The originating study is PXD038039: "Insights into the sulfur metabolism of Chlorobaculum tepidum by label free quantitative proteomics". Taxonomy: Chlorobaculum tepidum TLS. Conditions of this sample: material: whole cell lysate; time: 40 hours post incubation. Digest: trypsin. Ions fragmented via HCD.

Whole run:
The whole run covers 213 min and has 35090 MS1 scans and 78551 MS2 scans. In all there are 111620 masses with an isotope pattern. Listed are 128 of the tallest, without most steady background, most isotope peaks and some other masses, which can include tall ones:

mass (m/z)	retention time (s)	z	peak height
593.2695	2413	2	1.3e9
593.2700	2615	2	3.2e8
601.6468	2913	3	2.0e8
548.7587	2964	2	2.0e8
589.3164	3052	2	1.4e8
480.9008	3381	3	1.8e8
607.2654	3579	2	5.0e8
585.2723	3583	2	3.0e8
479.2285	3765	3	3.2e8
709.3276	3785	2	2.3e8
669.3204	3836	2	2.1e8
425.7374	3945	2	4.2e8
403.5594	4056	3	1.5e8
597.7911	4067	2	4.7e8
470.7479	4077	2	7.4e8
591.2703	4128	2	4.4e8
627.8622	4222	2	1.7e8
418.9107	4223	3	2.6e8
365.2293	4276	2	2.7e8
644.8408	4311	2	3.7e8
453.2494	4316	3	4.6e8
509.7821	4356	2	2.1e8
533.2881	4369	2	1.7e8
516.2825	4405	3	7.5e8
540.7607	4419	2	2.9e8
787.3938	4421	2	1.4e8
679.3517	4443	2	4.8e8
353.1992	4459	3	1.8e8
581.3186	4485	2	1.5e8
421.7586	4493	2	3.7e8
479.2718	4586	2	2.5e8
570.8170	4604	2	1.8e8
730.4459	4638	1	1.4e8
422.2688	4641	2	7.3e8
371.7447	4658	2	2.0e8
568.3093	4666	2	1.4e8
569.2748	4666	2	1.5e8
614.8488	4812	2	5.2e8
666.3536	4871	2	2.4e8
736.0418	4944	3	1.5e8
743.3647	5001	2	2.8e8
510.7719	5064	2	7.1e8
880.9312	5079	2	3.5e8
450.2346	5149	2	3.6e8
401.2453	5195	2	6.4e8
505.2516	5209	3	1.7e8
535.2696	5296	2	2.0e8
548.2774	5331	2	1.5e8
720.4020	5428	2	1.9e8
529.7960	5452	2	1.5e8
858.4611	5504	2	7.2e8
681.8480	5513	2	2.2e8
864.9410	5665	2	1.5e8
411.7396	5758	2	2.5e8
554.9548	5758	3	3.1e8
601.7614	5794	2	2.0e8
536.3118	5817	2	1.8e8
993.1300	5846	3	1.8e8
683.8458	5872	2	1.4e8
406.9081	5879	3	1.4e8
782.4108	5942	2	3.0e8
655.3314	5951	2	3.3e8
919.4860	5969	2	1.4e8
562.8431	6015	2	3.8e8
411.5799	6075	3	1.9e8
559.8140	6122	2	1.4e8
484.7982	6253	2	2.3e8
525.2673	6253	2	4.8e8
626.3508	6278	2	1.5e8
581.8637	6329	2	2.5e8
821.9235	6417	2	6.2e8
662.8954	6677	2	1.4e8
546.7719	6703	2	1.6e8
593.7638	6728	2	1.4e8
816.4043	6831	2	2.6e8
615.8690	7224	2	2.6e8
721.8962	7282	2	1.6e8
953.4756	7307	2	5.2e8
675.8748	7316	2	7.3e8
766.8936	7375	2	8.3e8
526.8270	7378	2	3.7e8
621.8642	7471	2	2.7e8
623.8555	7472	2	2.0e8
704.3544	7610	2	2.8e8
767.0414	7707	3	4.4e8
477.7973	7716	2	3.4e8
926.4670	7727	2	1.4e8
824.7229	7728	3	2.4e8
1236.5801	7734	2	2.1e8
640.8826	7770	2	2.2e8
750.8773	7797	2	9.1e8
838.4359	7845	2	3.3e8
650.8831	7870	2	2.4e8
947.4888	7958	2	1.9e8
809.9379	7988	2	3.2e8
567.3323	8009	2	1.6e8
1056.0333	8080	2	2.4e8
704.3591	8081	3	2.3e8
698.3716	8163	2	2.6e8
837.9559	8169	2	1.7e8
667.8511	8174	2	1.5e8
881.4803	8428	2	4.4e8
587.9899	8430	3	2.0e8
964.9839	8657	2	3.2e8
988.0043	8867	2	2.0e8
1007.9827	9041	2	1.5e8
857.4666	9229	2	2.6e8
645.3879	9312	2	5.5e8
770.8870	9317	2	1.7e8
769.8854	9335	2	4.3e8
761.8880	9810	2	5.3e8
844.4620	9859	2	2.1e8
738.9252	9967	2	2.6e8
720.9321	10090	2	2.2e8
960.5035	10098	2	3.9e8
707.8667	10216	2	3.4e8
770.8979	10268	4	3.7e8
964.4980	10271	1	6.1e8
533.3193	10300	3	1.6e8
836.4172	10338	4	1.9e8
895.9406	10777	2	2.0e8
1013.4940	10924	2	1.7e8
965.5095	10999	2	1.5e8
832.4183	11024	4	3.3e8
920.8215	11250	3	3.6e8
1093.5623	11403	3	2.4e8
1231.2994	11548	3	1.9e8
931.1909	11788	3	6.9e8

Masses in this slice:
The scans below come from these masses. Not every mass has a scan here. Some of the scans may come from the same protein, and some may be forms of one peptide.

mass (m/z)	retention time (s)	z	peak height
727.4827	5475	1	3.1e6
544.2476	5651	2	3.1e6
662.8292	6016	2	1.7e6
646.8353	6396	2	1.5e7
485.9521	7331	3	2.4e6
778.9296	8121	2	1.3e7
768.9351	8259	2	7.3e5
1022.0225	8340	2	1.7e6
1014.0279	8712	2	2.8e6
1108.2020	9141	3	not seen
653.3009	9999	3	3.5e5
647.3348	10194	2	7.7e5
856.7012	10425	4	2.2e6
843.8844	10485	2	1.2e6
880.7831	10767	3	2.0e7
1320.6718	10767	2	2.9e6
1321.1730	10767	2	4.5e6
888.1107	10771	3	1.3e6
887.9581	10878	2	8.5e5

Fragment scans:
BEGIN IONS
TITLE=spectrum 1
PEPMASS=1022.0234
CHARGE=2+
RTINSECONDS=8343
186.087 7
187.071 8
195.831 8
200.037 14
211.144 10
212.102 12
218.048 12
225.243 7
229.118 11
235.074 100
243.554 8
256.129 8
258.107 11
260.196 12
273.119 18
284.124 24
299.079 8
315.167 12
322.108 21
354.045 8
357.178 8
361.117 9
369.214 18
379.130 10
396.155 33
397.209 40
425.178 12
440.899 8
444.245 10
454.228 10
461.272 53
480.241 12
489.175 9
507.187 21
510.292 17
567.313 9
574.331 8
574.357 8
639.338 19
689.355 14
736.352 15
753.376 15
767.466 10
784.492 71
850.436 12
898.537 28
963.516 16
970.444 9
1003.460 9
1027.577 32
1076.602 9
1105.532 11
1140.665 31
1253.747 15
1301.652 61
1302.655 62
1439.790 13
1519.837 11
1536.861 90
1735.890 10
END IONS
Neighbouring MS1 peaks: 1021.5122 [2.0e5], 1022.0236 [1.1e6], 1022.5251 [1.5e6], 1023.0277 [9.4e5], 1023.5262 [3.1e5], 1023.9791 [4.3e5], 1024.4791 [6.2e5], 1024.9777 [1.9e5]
Marked peaks:
260.196,y2 +LK
461.272,y4 +SN
574.357,y5 +I
784.492,y7 +PI
898.537,y8 +N
1027.577,y9 +E
1140.665,y10 +I
1253.747,y11 +I
1536.861,y14 +PGE
235.074,b2 +SM[Oxidation]
322.108,b3 +S
379.130,b4 +G
507.187,b5 +Q
444.245,y4-NH3
767.466,y7-NH3
1519.837,y14-NH3
258.107,b3-CH4SO
361.117,b4-H2O
489.175,b5-H2O
186.087,internal GQ
187.071,internal GE
211.144,internal PI
212.102,internal NP
273.119,internal SGQ
284.124,internal PGE
315.167,internal ISN
357.178,internal IEN
397.209,internal PGEI
454.228,internal IENP
510.292,internal PGEII
639.338,internal PGEIIE
Candidates:
- SM[Oxidation]SGQPGEIIENPIISNLK | 0.99

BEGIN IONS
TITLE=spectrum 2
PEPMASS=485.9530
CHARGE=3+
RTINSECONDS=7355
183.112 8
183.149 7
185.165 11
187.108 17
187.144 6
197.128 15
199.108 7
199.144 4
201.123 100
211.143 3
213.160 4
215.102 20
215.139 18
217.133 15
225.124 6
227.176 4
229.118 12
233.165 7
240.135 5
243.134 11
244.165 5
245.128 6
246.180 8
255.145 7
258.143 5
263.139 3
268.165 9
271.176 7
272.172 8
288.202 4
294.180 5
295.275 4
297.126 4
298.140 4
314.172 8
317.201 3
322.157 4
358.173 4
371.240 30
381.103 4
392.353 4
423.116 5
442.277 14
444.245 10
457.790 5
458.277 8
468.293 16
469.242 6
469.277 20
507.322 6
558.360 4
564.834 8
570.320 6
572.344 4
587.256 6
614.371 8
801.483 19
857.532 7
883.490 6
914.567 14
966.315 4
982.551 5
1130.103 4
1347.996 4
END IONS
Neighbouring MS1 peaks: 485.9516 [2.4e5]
Marked peaks:
246.180,y2 +VK
801.483,y7
914.567,y8 +I
457.790,y8^2+
507.322,y9^2+ +V
564.834,y10^2+ +D
614.371,y11^2+ +V
229.118,b2 +DI
201.123,a2
314.172,internal VDV
358.173,internal NDK
Candidates:
- DIVDVINDKVVVK | 0.99

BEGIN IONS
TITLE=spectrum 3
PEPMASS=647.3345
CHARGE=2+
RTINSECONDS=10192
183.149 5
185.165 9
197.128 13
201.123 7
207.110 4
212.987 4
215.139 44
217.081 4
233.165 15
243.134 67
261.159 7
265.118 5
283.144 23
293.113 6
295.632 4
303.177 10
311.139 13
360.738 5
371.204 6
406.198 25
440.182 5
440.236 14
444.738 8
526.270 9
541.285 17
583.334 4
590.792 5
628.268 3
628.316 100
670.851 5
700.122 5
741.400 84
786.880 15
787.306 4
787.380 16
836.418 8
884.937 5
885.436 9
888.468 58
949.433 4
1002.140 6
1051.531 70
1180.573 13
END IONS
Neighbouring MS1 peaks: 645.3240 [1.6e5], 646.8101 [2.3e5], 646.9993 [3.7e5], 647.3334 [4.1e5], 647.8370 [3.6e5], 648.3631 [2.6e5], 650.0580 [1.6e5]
Marked peaks:
303.177,y3 +GAR
440.236,y4 +H
541.285,y5 +T
628.316,y6 +S
741.400,y7 +I
371.204,y7^2+
888.468,y8 +F
444.738,y8^2+
1051.531,y9 +Y
526.270,y9^2+
1180.573,y10 +E
590.792,y10^2+
243.134,b2 +LE
406.198,b3 +Y
836.418,b7-H2O
215.139,a2
201.123,internal IS
233.165,internal FI-CO
261.159,internal FI
265.118,internal EY-CO
283.144,internal YF-CO
293.113,internal EY
311.139,internal YF
440.182,internal EYF
Candidates:
- LEYFISTHGAR | 0.99

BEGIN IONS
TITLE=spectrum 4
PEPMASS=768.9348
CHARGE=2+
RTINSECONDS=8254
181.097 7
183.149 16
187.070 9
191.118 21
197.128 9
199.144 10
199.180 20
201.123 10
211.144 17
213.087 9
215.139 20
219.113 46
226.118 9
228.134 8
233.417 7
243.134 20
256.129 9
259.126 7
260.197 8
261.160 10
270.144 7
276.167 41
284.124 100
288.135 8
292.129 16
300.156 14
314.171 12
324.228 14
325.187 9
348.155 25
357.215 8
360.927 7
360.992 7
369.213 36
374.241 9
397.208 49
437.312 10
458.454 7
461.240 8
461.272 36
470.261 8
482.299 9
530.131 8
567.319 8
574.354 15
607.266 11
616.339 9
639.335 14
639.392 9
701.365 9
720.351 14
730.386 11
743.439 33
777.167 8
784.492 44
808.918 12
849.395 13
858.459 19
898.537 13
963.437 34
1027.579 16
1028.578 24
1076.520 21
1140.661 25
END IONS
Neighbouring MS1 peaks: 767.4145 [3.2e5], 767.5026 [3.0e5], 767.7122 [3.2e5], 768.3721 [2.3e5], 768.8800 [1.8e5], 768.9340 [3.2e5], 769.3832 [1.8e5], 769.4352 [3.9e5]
Compared with scan 1, this peptide measures about 506.18 Da lighter. The peaks in common include that scan's y2, y4, y5, y7, y8, y9 and y10.
Marked peaks:
260.197,y2 +LK
374.241,y3 +N
461.272,y4 +S
574.354,y5 +I
784.492,y7 +PI
898.537,y8 +N
1027.579,y9 +E
1140.661,y10 +I
284.124,b3 +PGE
397.208,b4 +I
639.335,b6 +IE
357.215,y3-NH3
256.129,a3
369.213,a4
300.156,internal GEI
324.228,internal PII
325.187,internal NPI
470.261,internal IIEN
Candidates:
- PGEIIENPIISNLK | 0.99

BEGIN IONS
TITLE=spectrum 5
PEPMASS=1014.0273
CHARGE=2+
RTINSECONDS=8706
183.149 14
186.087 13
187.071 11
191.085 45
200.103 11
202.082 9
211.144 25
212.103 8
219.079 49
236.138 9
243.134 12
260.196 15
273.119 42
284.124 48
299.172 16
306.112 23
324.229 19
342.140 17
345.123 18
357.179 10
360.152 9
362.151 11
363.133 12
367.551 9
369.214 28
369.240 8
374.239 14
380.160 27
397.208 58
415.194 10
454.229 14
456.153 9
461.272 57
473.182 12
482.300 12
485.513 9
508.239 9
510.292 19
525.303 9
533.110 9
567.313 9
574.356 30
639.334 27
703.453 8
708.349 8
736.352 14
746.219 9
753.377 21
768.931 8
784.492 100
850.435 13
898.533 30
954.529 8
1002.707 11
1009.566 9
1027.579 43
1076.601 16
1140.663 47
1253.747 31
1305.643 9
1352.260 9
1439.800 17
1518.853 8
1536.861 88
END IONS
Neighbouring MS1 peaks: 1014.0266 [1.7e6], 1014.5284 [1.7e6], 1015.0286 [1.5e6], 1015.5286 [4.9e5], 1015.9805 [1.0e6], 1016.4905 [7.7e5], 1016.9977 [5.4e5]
Against scan 1, this peptide measures about 15.99 Da lighter. Shared peaks include that scan's y4, y5, y7, y8, y9, y10, y11 and y14. Shifted by that mass: that scan's b2 to 219.079, b3 to 306.112, b4 to 363.133.
Marked peaks:
260.196,y2 +LK
374.239,y3 +N
461.272,y4 +S
574.356,y5 +I
784.492,y7 +PI
898.533,y8 +N
1027.579,y9 +E
1140.663,y10 +I
1253.747,y11 +I
1439.800,y13 +GE
1536.861,y14 +P
768.931,y14^2+
219.079,b2 +SM
306.112,b3 +S
363.133,b4 +G
1009.566,y9-H2O
1518.853,y14-H2O
345.123,b4-H2O
473.182,b5-H2O
191.085,a2
183.149,internal PI-CO
186.087,internal GQ
187.071,internal GE
202.082,internal SN
211.144,internal PI
212.103,internal NP
243.134,internal EI
273.119,internal SGQ
284.124,internal PGE
324.229,internal PII
357.179,internal IEN
397.208,internal PGEI
454.229,internal IENP
510.292,internal PGEII
525.303,internal PIISN
639.334,internal PGEIIE
Candidates:
- SMSGQPGEIIENPIISNLK | 0.99

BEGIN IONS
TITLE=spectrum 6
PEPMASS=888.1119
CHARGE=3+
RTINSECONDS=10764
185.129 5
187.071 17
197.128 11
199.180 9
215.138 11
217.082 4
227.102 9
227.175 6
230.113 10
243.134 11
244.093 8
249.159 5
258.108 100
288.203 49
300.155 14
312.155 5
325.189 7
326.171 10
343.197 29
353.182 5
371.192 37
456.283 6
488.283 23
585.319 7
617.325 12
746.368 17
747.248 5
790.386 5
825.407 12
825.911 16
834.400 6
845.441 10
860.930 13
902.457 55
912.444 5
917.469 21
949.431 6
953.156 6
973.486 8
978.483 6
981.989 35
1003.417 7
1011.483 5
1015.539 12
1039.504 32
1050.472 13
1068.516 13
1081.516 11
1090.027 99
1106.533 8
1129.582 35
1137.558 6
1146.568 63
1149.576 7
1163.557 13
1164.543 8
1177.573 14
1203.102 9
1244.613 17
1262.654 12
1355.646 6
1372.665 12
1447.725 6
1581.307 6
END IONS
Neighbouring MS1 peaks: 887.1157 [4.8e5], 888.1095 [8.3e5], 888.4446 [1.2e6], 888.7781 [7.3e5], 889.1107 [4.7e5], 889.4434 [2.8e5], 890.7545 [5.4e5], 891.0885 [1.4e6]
Marked peaks: no assignments
Candidates: unidentified

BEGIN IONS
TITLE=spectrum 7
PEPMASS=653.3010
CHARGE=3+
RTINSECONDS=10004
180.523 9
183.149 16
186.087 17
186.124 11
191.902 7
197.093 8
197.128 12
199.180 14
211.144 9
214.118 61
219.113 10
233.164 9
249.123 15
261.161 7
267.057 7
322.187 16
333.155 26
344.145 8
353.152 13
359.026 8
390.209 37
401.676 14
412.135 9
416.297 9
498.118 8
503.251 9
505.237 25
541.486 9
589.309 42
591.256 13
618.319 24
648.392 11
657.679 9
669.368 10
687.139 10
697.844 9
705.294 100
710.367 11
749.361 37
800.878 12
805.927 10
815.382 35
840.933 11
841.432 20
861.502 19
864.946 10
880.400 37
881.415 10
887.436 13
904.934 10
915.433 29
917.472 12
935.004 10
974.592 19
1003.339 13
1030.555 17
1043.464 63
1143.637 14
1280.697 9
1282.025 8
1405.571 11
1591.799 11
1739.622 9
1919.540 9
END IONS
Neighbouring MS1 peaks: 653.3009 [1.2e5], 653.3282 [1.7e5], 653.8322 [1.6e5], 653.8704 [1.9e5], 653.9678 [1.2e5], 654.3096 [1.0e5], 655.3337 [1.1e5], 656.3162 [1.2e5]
Marked peaks:
390.209,y4
505.237,y5 +D
618.319,y6 +L
749.361,y7 +M
880.400,y8 +M
1043.464,y9 +Y
591.256,b5
705.294,b6 +N
353.152,b6^2+
401.676,b7^2+ +P
915.433,b8 +L
344.145,b6-H2O^2+
887.436,a8
Candidates:
- DRDGFNPLYMMLDSGAR | 0.99

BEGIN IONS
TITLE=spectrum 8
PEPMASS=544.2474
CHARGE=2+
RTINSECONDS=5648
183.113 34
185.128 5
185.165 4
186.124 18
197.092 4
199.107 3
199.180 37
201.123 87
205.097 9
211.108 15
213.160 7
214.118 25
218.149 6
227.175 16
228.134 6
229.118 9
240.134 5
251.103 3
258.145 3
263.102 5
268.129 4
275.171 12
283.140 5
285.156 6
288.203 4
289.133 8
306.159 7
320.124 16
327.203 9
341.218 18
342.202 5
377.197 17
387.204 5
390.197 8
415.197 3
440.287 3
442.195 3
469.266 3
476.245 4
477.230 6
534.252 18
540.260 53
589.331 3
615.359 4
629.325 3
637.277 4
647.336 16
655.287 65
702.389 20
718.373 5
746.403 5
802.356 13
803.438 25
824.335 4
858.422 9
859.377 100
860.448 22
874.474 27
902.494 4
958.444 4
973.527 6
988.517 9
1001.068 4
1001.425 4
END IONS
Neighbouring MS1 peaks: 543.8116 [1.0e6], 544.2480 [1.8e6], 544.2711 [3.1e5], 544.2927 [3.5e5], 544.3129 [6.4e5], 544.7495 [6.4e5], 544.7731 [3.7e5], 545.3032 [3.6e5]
Marked peaks:
306.159,y2 +MR
377.197,y3 +A
540.260,y4 +Y
655.287,y5 +D
802.356,y6 +F
859.377,y7 +G
958.444,y8 +V
229.118,b2 +EV
289.133,y2-NH3
637.277,y5-H2O
211.108,b2-H2O
268.129,b3-H2O
415.197,b4-H2O
201.123,a2
258.145,a3
205.097,internal GF
263.102,internal FD
320.124,internal GFD
Candidates:
- EVGFDYAMR | 0.99
Probably mixed in: IAALEIEATR, 2+, precursor 543.81. Ions: b2 185.128, y4 476.245, y5 589.331, y6 718.373, y8 902.494, y9 973.527

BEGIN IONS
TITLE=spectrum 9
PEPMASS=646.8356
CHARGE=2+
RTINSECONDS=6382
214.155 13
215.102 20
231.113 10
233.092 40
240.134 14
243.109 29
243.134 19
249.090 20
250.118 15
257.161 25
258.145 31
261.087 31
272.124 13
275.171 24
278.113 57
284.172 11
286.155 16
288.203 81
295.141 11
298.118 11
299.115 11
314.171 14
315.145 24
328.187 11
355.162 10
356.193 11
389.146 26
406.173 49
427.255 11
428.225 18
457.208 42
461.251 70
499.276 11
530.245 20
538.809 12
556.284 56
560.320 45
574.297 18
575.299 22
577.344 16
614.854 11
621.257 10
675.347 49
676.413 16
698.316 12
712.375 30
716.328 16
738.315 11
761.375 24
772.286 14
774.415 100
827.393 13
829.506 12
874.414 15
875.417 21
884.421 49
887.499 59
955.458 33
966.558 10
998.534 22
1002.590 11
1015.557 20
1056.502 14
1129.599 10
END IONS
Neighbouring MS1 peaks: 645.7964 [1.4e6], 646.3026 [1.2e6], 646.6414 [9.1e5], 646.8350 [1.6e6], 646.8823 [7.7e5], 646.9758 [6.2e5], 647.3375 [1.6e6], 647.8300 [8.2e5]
Marked peaks:
275.171,y2 +QK
461.251,y3 +W
560.320,y4 +V
675.347,y5 +D
774.415,y6 +V
887.499,y7 +I
1015.557,y8 +Q
1129.599,y9 +N
278.113,b2 +YN
406.173,b3 +Q
257.161,y2-H2O
258.145,y2-NH3
998.534,y8-NH3
499.276,y8-H2O^2+
261.087,b2-NH3
389.146,b3-NH3
716.328,b6-NH3
250.118,a2
215.102,internal VD
243.109,internal NQ
286.155,internal VW
314.171,internal VDV
315.145,internal WQ
328.187,internal IVD
356.193,internal NQI
427.255,internal IVDV
Candidates:
- YNQIVDVWQK | 0.99
Probably mixed in: M[Oxidation]TTVDGLFTAGDGVGASGHK, 3+, precursor 646.31. Ions: b2 249.090, y2 284.172, y4 428.225, y6 556.284, b6 621.257, y8 712.375, y10 884.421, y11 955.458, y12 1056.502

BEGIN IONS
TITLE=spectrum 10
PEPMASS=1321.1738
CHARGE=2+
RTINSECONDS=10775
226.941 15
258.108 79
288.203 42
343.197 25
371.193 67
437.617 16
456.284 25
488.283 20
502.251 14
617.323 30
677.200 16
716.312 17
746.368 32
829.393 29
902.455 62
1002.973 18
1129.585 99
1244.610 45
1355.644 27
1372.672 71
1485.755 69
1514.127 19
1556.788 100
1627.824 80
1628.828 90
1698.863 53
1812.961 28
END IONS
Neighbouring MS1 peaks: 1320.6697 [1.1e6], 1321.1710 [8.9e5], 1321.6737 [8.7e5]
Marked peaks:
288.203,y2 +IR
488.283,y4 +AE
617.323,y5 +E
746.368,y6 +E
902.455,y8 +GV
1129.585,y10 +NI
1244.610,y11 +D
1372.672,y12 +Q
1485.755,y13 +I
1556.788,y14 +A
1627.824,y15 +A
1698.863,y16 +A
258.108,b3 +AGE
371.193,b4 +I
829.393,b8
1355.644,y12-NH3
343.197,a4
1628.828,y15 isotope
Candidates:
- AGEIITDELAAAIQDNIGVEEAEIR at M+1 | 0.99

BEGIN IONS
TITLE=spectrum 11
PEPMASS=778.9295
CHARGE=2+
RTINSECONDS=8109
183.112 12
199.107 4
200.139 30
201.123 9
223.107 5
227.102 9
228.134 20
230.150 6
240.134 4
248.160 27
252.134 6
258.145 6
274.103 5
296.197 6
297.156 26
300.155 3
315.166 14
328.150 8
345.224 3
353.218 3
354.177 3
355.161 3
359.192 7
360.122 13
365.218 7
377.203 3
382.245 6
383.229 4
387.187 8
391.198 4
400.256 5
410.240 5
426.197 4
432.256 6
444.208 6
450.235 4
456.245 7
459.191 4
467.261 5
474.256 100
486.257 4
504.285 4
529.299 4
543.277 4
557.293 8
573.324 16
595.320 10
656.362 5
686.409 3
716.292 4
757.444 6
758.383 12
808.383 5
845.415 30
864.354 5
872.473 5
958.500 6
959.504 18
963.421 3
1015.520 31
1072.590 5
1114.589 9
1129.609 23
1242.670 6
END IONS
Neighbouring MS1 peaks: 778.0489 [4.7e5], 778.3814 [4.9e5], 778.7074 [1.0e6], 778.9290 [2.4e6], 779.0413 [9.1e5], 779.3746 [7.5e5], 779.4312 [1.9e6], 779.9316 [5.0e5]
Marked peaks:
248.160,y2 +TK
377.203,y3 +E
474.256,y4 +P
573.324,y5 +V
686.409,y6 +I
757.444,y7 +A
872.473,y8 +D
959.504,y9 +S
1072.590,y10 +L
1129.609,y11 +G
228.134,b3 +GGL
315.166,b4 +S
230.150,y2-H2O
359.192,y3-H2O
456.245,y4-H2O
656.362,y13-H2O^2+
297.156,b4-H2O
410.240,b5-H2O
467.261,b6-H2O
200.139,a3
183.112,internal LS-H2O
199.107,internal PE-CO
201.123,internal LS
227.102,internal PE
240.134,internal GLS-H2O
258.145,internal GLS
274.103,internal SDA
300.155,internal DAI
328.150,internal PET
387.187,internal LSDA
Candidates:
- GGLSIGLSDAIVPETK | 0.99

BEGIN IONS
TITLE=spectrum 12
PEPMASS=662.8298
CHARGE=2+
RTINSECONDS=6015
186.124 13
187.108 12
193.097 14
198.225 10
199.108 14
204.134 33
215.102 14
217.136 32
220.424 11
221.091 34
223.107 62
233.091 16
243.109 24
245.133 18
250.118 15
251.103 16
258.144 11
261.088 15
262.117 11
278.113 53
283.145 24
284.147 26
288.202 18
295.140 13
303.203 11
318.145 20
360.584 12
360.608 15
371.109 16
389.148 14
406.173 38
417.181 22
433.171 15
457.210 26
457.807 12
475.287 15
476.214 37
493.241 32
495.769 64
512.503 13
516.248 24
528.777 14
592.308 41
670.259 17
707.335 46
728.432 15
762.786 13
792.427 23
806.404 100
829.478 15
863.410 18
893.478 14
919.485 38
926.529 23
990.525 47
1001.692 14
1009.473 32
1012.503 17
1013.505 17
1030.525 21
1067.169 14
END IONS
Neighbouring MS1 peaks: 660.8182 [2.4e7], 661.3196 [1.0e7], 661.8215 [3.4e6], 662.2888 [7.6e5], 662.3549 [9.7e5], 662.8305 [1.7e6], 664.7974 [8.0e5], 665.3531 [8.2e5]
Relative to scan 9, the neutral mass is about 31.99 Da heavier. The peaks in common include that scan's b2 and b3. Moved by the same mass: scan 9's y3 to 493.241, y4 to 592.308, y5 to 707.335, y6 to 806.404, y7 to 919.485.
Marked peaks:
493.241,y3 +W[Dioxidation]QK
592.308,y4 +V
707.335,y5 +D
806.404,y6 +V
919.485,y7 +I
278.113,b2 +YN
406.173,b3 +Q
258.144,y2-NH3
476.214,y3-NH3
1030.525,y8-NH3
261.088,b2-NH3
389.148,b3-NH3
250.118,a2
433.171,internal DVW[Dioxidation]
Candidates:
- YNQIVDVW[Dioxidation]QK | 0.90

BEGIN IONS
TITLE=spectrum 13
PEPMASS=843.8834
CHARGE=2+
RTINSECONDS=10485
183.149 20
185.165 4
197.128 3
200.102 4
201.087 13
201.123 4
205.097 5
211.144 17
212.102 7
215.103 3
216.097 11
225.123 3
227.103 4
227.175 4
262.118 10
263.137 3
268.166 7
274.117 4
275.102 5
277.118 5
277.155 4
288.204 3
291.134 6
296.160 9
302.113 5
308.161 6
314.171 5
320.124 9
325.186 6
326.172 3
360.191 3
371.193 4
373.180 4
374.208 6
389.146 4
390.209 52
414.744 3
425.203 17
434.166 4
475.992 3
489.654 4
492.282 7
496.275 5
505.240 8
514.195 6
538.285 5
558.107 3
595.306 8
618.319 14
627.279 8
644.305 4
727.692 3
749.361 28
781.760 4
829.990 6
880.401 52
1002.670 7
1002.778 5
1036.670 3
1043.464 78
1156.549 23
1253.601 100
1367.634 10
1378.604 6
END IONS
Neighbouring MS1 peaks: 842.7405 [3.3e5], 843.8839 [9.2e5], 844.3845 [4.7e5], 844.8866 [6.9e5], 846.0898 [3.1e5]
Compared with scan 7, this peptide measures about 271.13 Da lighter. Shared peaks include that scan's y4, y5, y6, y7, y8 and y9. Moved by the same mass: that scan's b5 to 320.124 (b3 here), b6 to 434.166 (b4 here), b8 to 644.305 (b6 here).
Marked peaks:
390.209,y4
505.240,y5 +D
618.319,y6 +L
749.361,y7 +M
880.401,y8 +M
1043.464,y9 +Y
1156.549,y10 +L
1253.601,y11 +P
1367.634,y12 +N
320.124,b3 +DGF
434.166,b4 +N
644.305,b6 +PL
373.180,y4-NH3
302.113,b3-H2O
514.195,b5-NH3
627.279,b6-NH3
183.149,internal PL-CO
205.097,internal GF
211.144,internal PL
212.102,internal NP
216.097,internal SGA
262.118,internal FN
277.155,internal LY
325.186,internal NPL
374.208,internal PLY
Candidates:
- DGFNPLYMMLDSGAR | 0.99

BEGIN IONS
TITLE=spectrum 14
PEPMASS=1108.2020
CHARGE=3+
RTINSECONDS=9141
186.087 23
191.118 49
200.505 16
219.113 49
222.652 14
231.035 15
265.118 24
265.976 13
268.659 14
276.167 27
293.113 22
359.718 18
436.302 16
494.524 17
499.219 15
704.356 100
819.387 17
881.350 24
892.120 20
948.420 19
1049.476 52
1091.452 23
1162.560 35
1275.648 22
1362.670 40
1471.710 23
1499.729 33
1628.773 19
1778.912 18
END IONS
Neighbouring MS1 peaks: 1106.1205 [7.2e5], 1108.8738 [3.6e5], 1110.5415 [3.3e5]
Marked peaks:
276.167,y2 +TR
704.356,y6
819.387,y7 +D
948.420,y8 +E
1049.476,y9 +T
1162.560,y10 +I
1275.648,y11 +I
1362.670,y12 +S
1499.729,y13 +H
1628.773,y14 +E
219.113,b2 +AF
191.118,a2
186.087,internal GQ
265.118,internal YE-CO
293.113,internal YE
Candidates:
- AFYEGQVELEDVKSVEHSIITEDGIEETR | 0.90

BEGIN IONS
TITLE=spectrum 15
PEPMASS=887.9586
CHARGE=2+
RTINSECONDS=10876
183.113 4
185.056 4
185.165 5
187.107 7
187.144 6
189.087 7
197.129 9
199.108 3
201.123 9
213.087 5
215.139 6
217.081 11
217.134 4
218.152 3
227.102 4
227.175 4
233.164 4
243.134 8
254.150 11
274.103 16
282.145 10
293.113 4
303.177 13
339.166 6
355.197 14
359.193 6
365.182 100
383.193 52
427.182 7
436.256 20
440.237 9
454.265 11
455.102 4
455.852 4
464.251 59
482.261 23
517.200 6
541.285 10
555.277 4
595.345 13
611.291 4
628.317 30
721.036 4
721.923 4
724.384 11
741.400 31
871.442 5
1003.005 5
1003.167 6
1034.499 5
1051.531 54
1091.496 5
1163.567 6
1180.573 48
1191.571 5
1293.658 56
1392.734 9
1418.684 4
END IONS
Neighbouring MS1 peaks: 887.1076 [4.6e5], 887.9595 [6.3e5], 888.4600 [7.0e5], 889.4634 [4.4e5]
Against scan 3, this peptide measures about 481.25 Da heavier. The peaks in common include that scan's y3, y4, y5, y6, y7, y9 and y10. Shifted by that mass: that scan's b2 to 724.384 (b7 here).
Marked peaks:
303.177,y3 +GAR
440.237,y4 +H
541.285,y5 +T
628.317,y6 +S
741.400,y7 +I
1051.531,y9 +YF
1180.573,y10 +E
1293.658,y11 +L
1392.734,y12 +V
282.145,b3 +[Glu->pyro-Glu]-EGL
383.193,b4 +T
482.261,b5 +V
595.345,b6 +L
724.384,b7 +E
611.291,y6-NH3
871.442,y8-NH3
1034.499,y9-NH3
365.182,b4-H2O
464.251,b5-H2O
254.150,a3
355.197,a4
454.265,a5
183.113,internal TV-H2O
187.144,internal LT-CO
189.087,internal ST
197.129,internal LT-H2O
201.123,internal TV
215.139,internal LT
243.134,internal LE
293.113,internal EY
Candidates:
- [Glu->pyro-Glu]-EGLTVLEYFISTHGAR | 0.75

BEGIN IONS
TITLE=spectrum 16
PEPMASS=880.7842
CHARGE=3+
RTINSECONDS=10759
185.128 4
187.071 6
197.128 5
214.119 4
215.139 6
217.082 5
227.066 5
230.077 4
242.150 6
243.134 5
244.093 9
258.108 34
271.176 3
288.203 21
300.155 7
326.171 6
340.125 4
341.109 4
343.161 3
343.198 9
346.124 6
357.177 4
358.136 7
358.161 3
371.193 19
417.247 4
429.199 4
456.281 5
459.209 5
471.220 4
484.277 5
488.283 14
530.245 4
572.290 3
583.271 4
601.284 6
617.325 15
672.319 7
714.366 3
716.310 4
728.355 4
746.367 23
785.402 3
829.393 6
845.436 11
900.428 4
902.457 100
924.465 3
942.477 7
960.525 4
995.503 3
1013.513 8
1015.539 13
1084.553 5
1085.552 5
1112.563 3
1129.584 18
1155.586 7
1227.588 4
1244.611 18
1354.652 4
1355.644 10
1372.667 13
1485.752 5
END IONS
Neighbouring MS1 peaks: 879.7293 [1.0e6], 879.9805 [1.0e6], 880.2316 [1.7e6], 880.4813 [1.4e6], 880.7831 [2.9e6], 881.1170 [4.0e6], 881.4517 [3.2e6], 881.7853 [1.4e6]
Marked peaks:
288.203,y2 +IR
417.247,y3 +E
488.283,y4 +A
617.325,y5 +E
746.367,y6 +E
845.436,y7 +V
902.457,y8 +G
1015.539,y9 +I
1129.584,y10 +N
1244.611,y11 +D
1372.667,y12 +Q
1485.752,y13 +I
258.108,b3 +AGE
371.193,b4 +I
484.277,b5 +I
829.393,b8 +TDE
942.477,b9 +L
1013.513,b10 +A
1084.553,b11 +A
1155.586,b12 +A
271.176,y2-NH3
728.355,y6-H2O
1112.563,y10-NH3
1227.588,y11-NH3
1354.652,y12-H2O
1355.644,y12-NH3
924.465,b9-H2O
995.503,b10-H2O
343.198,a4
456.281,a5
185.128,internal LA
187.071,internal GE
197.128,internal IT-H2O
214.119,internal AAA
215.139,internal IT
217.082,internal TD
230.077,internal DN
242.150,internal IQ
243.134,internal EI
244.093,internal QD
300.155,internal GEI
343.161,internal DNI
346.124,internal TDE
357.177,internal IQD
358.136,internal QDN
358.161,internal DEL
429.199,internal DELA
459.209,internal ITDE
471.220,internal IQDN
1085.552,b11 isotope
Candidates:
- AGEIITDELAAAIQDNIGVEEAEIR | 0.99

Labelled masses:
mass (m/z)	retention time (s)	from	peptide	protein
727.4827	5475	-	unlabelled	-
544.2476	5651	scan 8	EVGFDYAMR	rpoC
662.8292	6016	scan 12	YNQIVDVW[Dioxidation]QK	rpoC
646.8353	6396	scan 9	YNQIVDVWQK	rpoC
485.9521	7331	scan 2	DIVDVINDKVVVK	rpoC
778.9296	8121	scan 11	GGLSIGLSDAIVPETK	rpoC
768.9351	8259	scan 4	PGEIIENPIISNLK	rpoC
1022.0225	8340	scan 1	SM[Oxidation]SGQPGEIIENPIISNLK	rpoC
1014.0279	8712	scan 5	SMSGQPGEIIENPIISNLK	rpoC
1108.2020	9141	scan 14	AFYEGQVELEDVKSVEHSIITEDGIEETR	rpoC
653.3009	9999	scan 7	DRDGFNPLYMMLDSGAR	rpoC
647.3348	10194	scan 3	LEYFISTHGAR	rpoC
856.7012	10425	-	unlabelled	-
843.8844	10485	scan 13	DGFNPLYMMLDSGAR	rpoC
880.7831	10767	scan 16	AGEIITDELAAAIQDNIGVEEAEIR	rpoC
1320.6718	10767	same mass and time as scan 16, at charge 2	AGEIITDELAAAIQDNIGVEEAEIR	rpoC
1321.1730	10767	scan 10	AGEIITDELAAAIQDNIGVEEAEIR at M+1	rpoC
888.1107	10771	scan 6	unlabelled	-
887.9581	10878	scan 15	[Glu->pyro-Glu]-EGLTVLEYFISTHGAR (uncertain)	rpoC, if the peptide is right

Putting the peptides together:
- Scans 1, 2, 3, 4, 5, 7, 8, 9, 10, 11, 12, 13, 14 and 16: 11 peptides of DNA-directed RNA polymerase subunit beta' (rpoC, Q8KG14). These scans cover residues 684-708, 737-746, 762-778, 800-818, 824-834, 902-939 and 1008-1036 of its 1490 residues. Scan 15 may belong here too.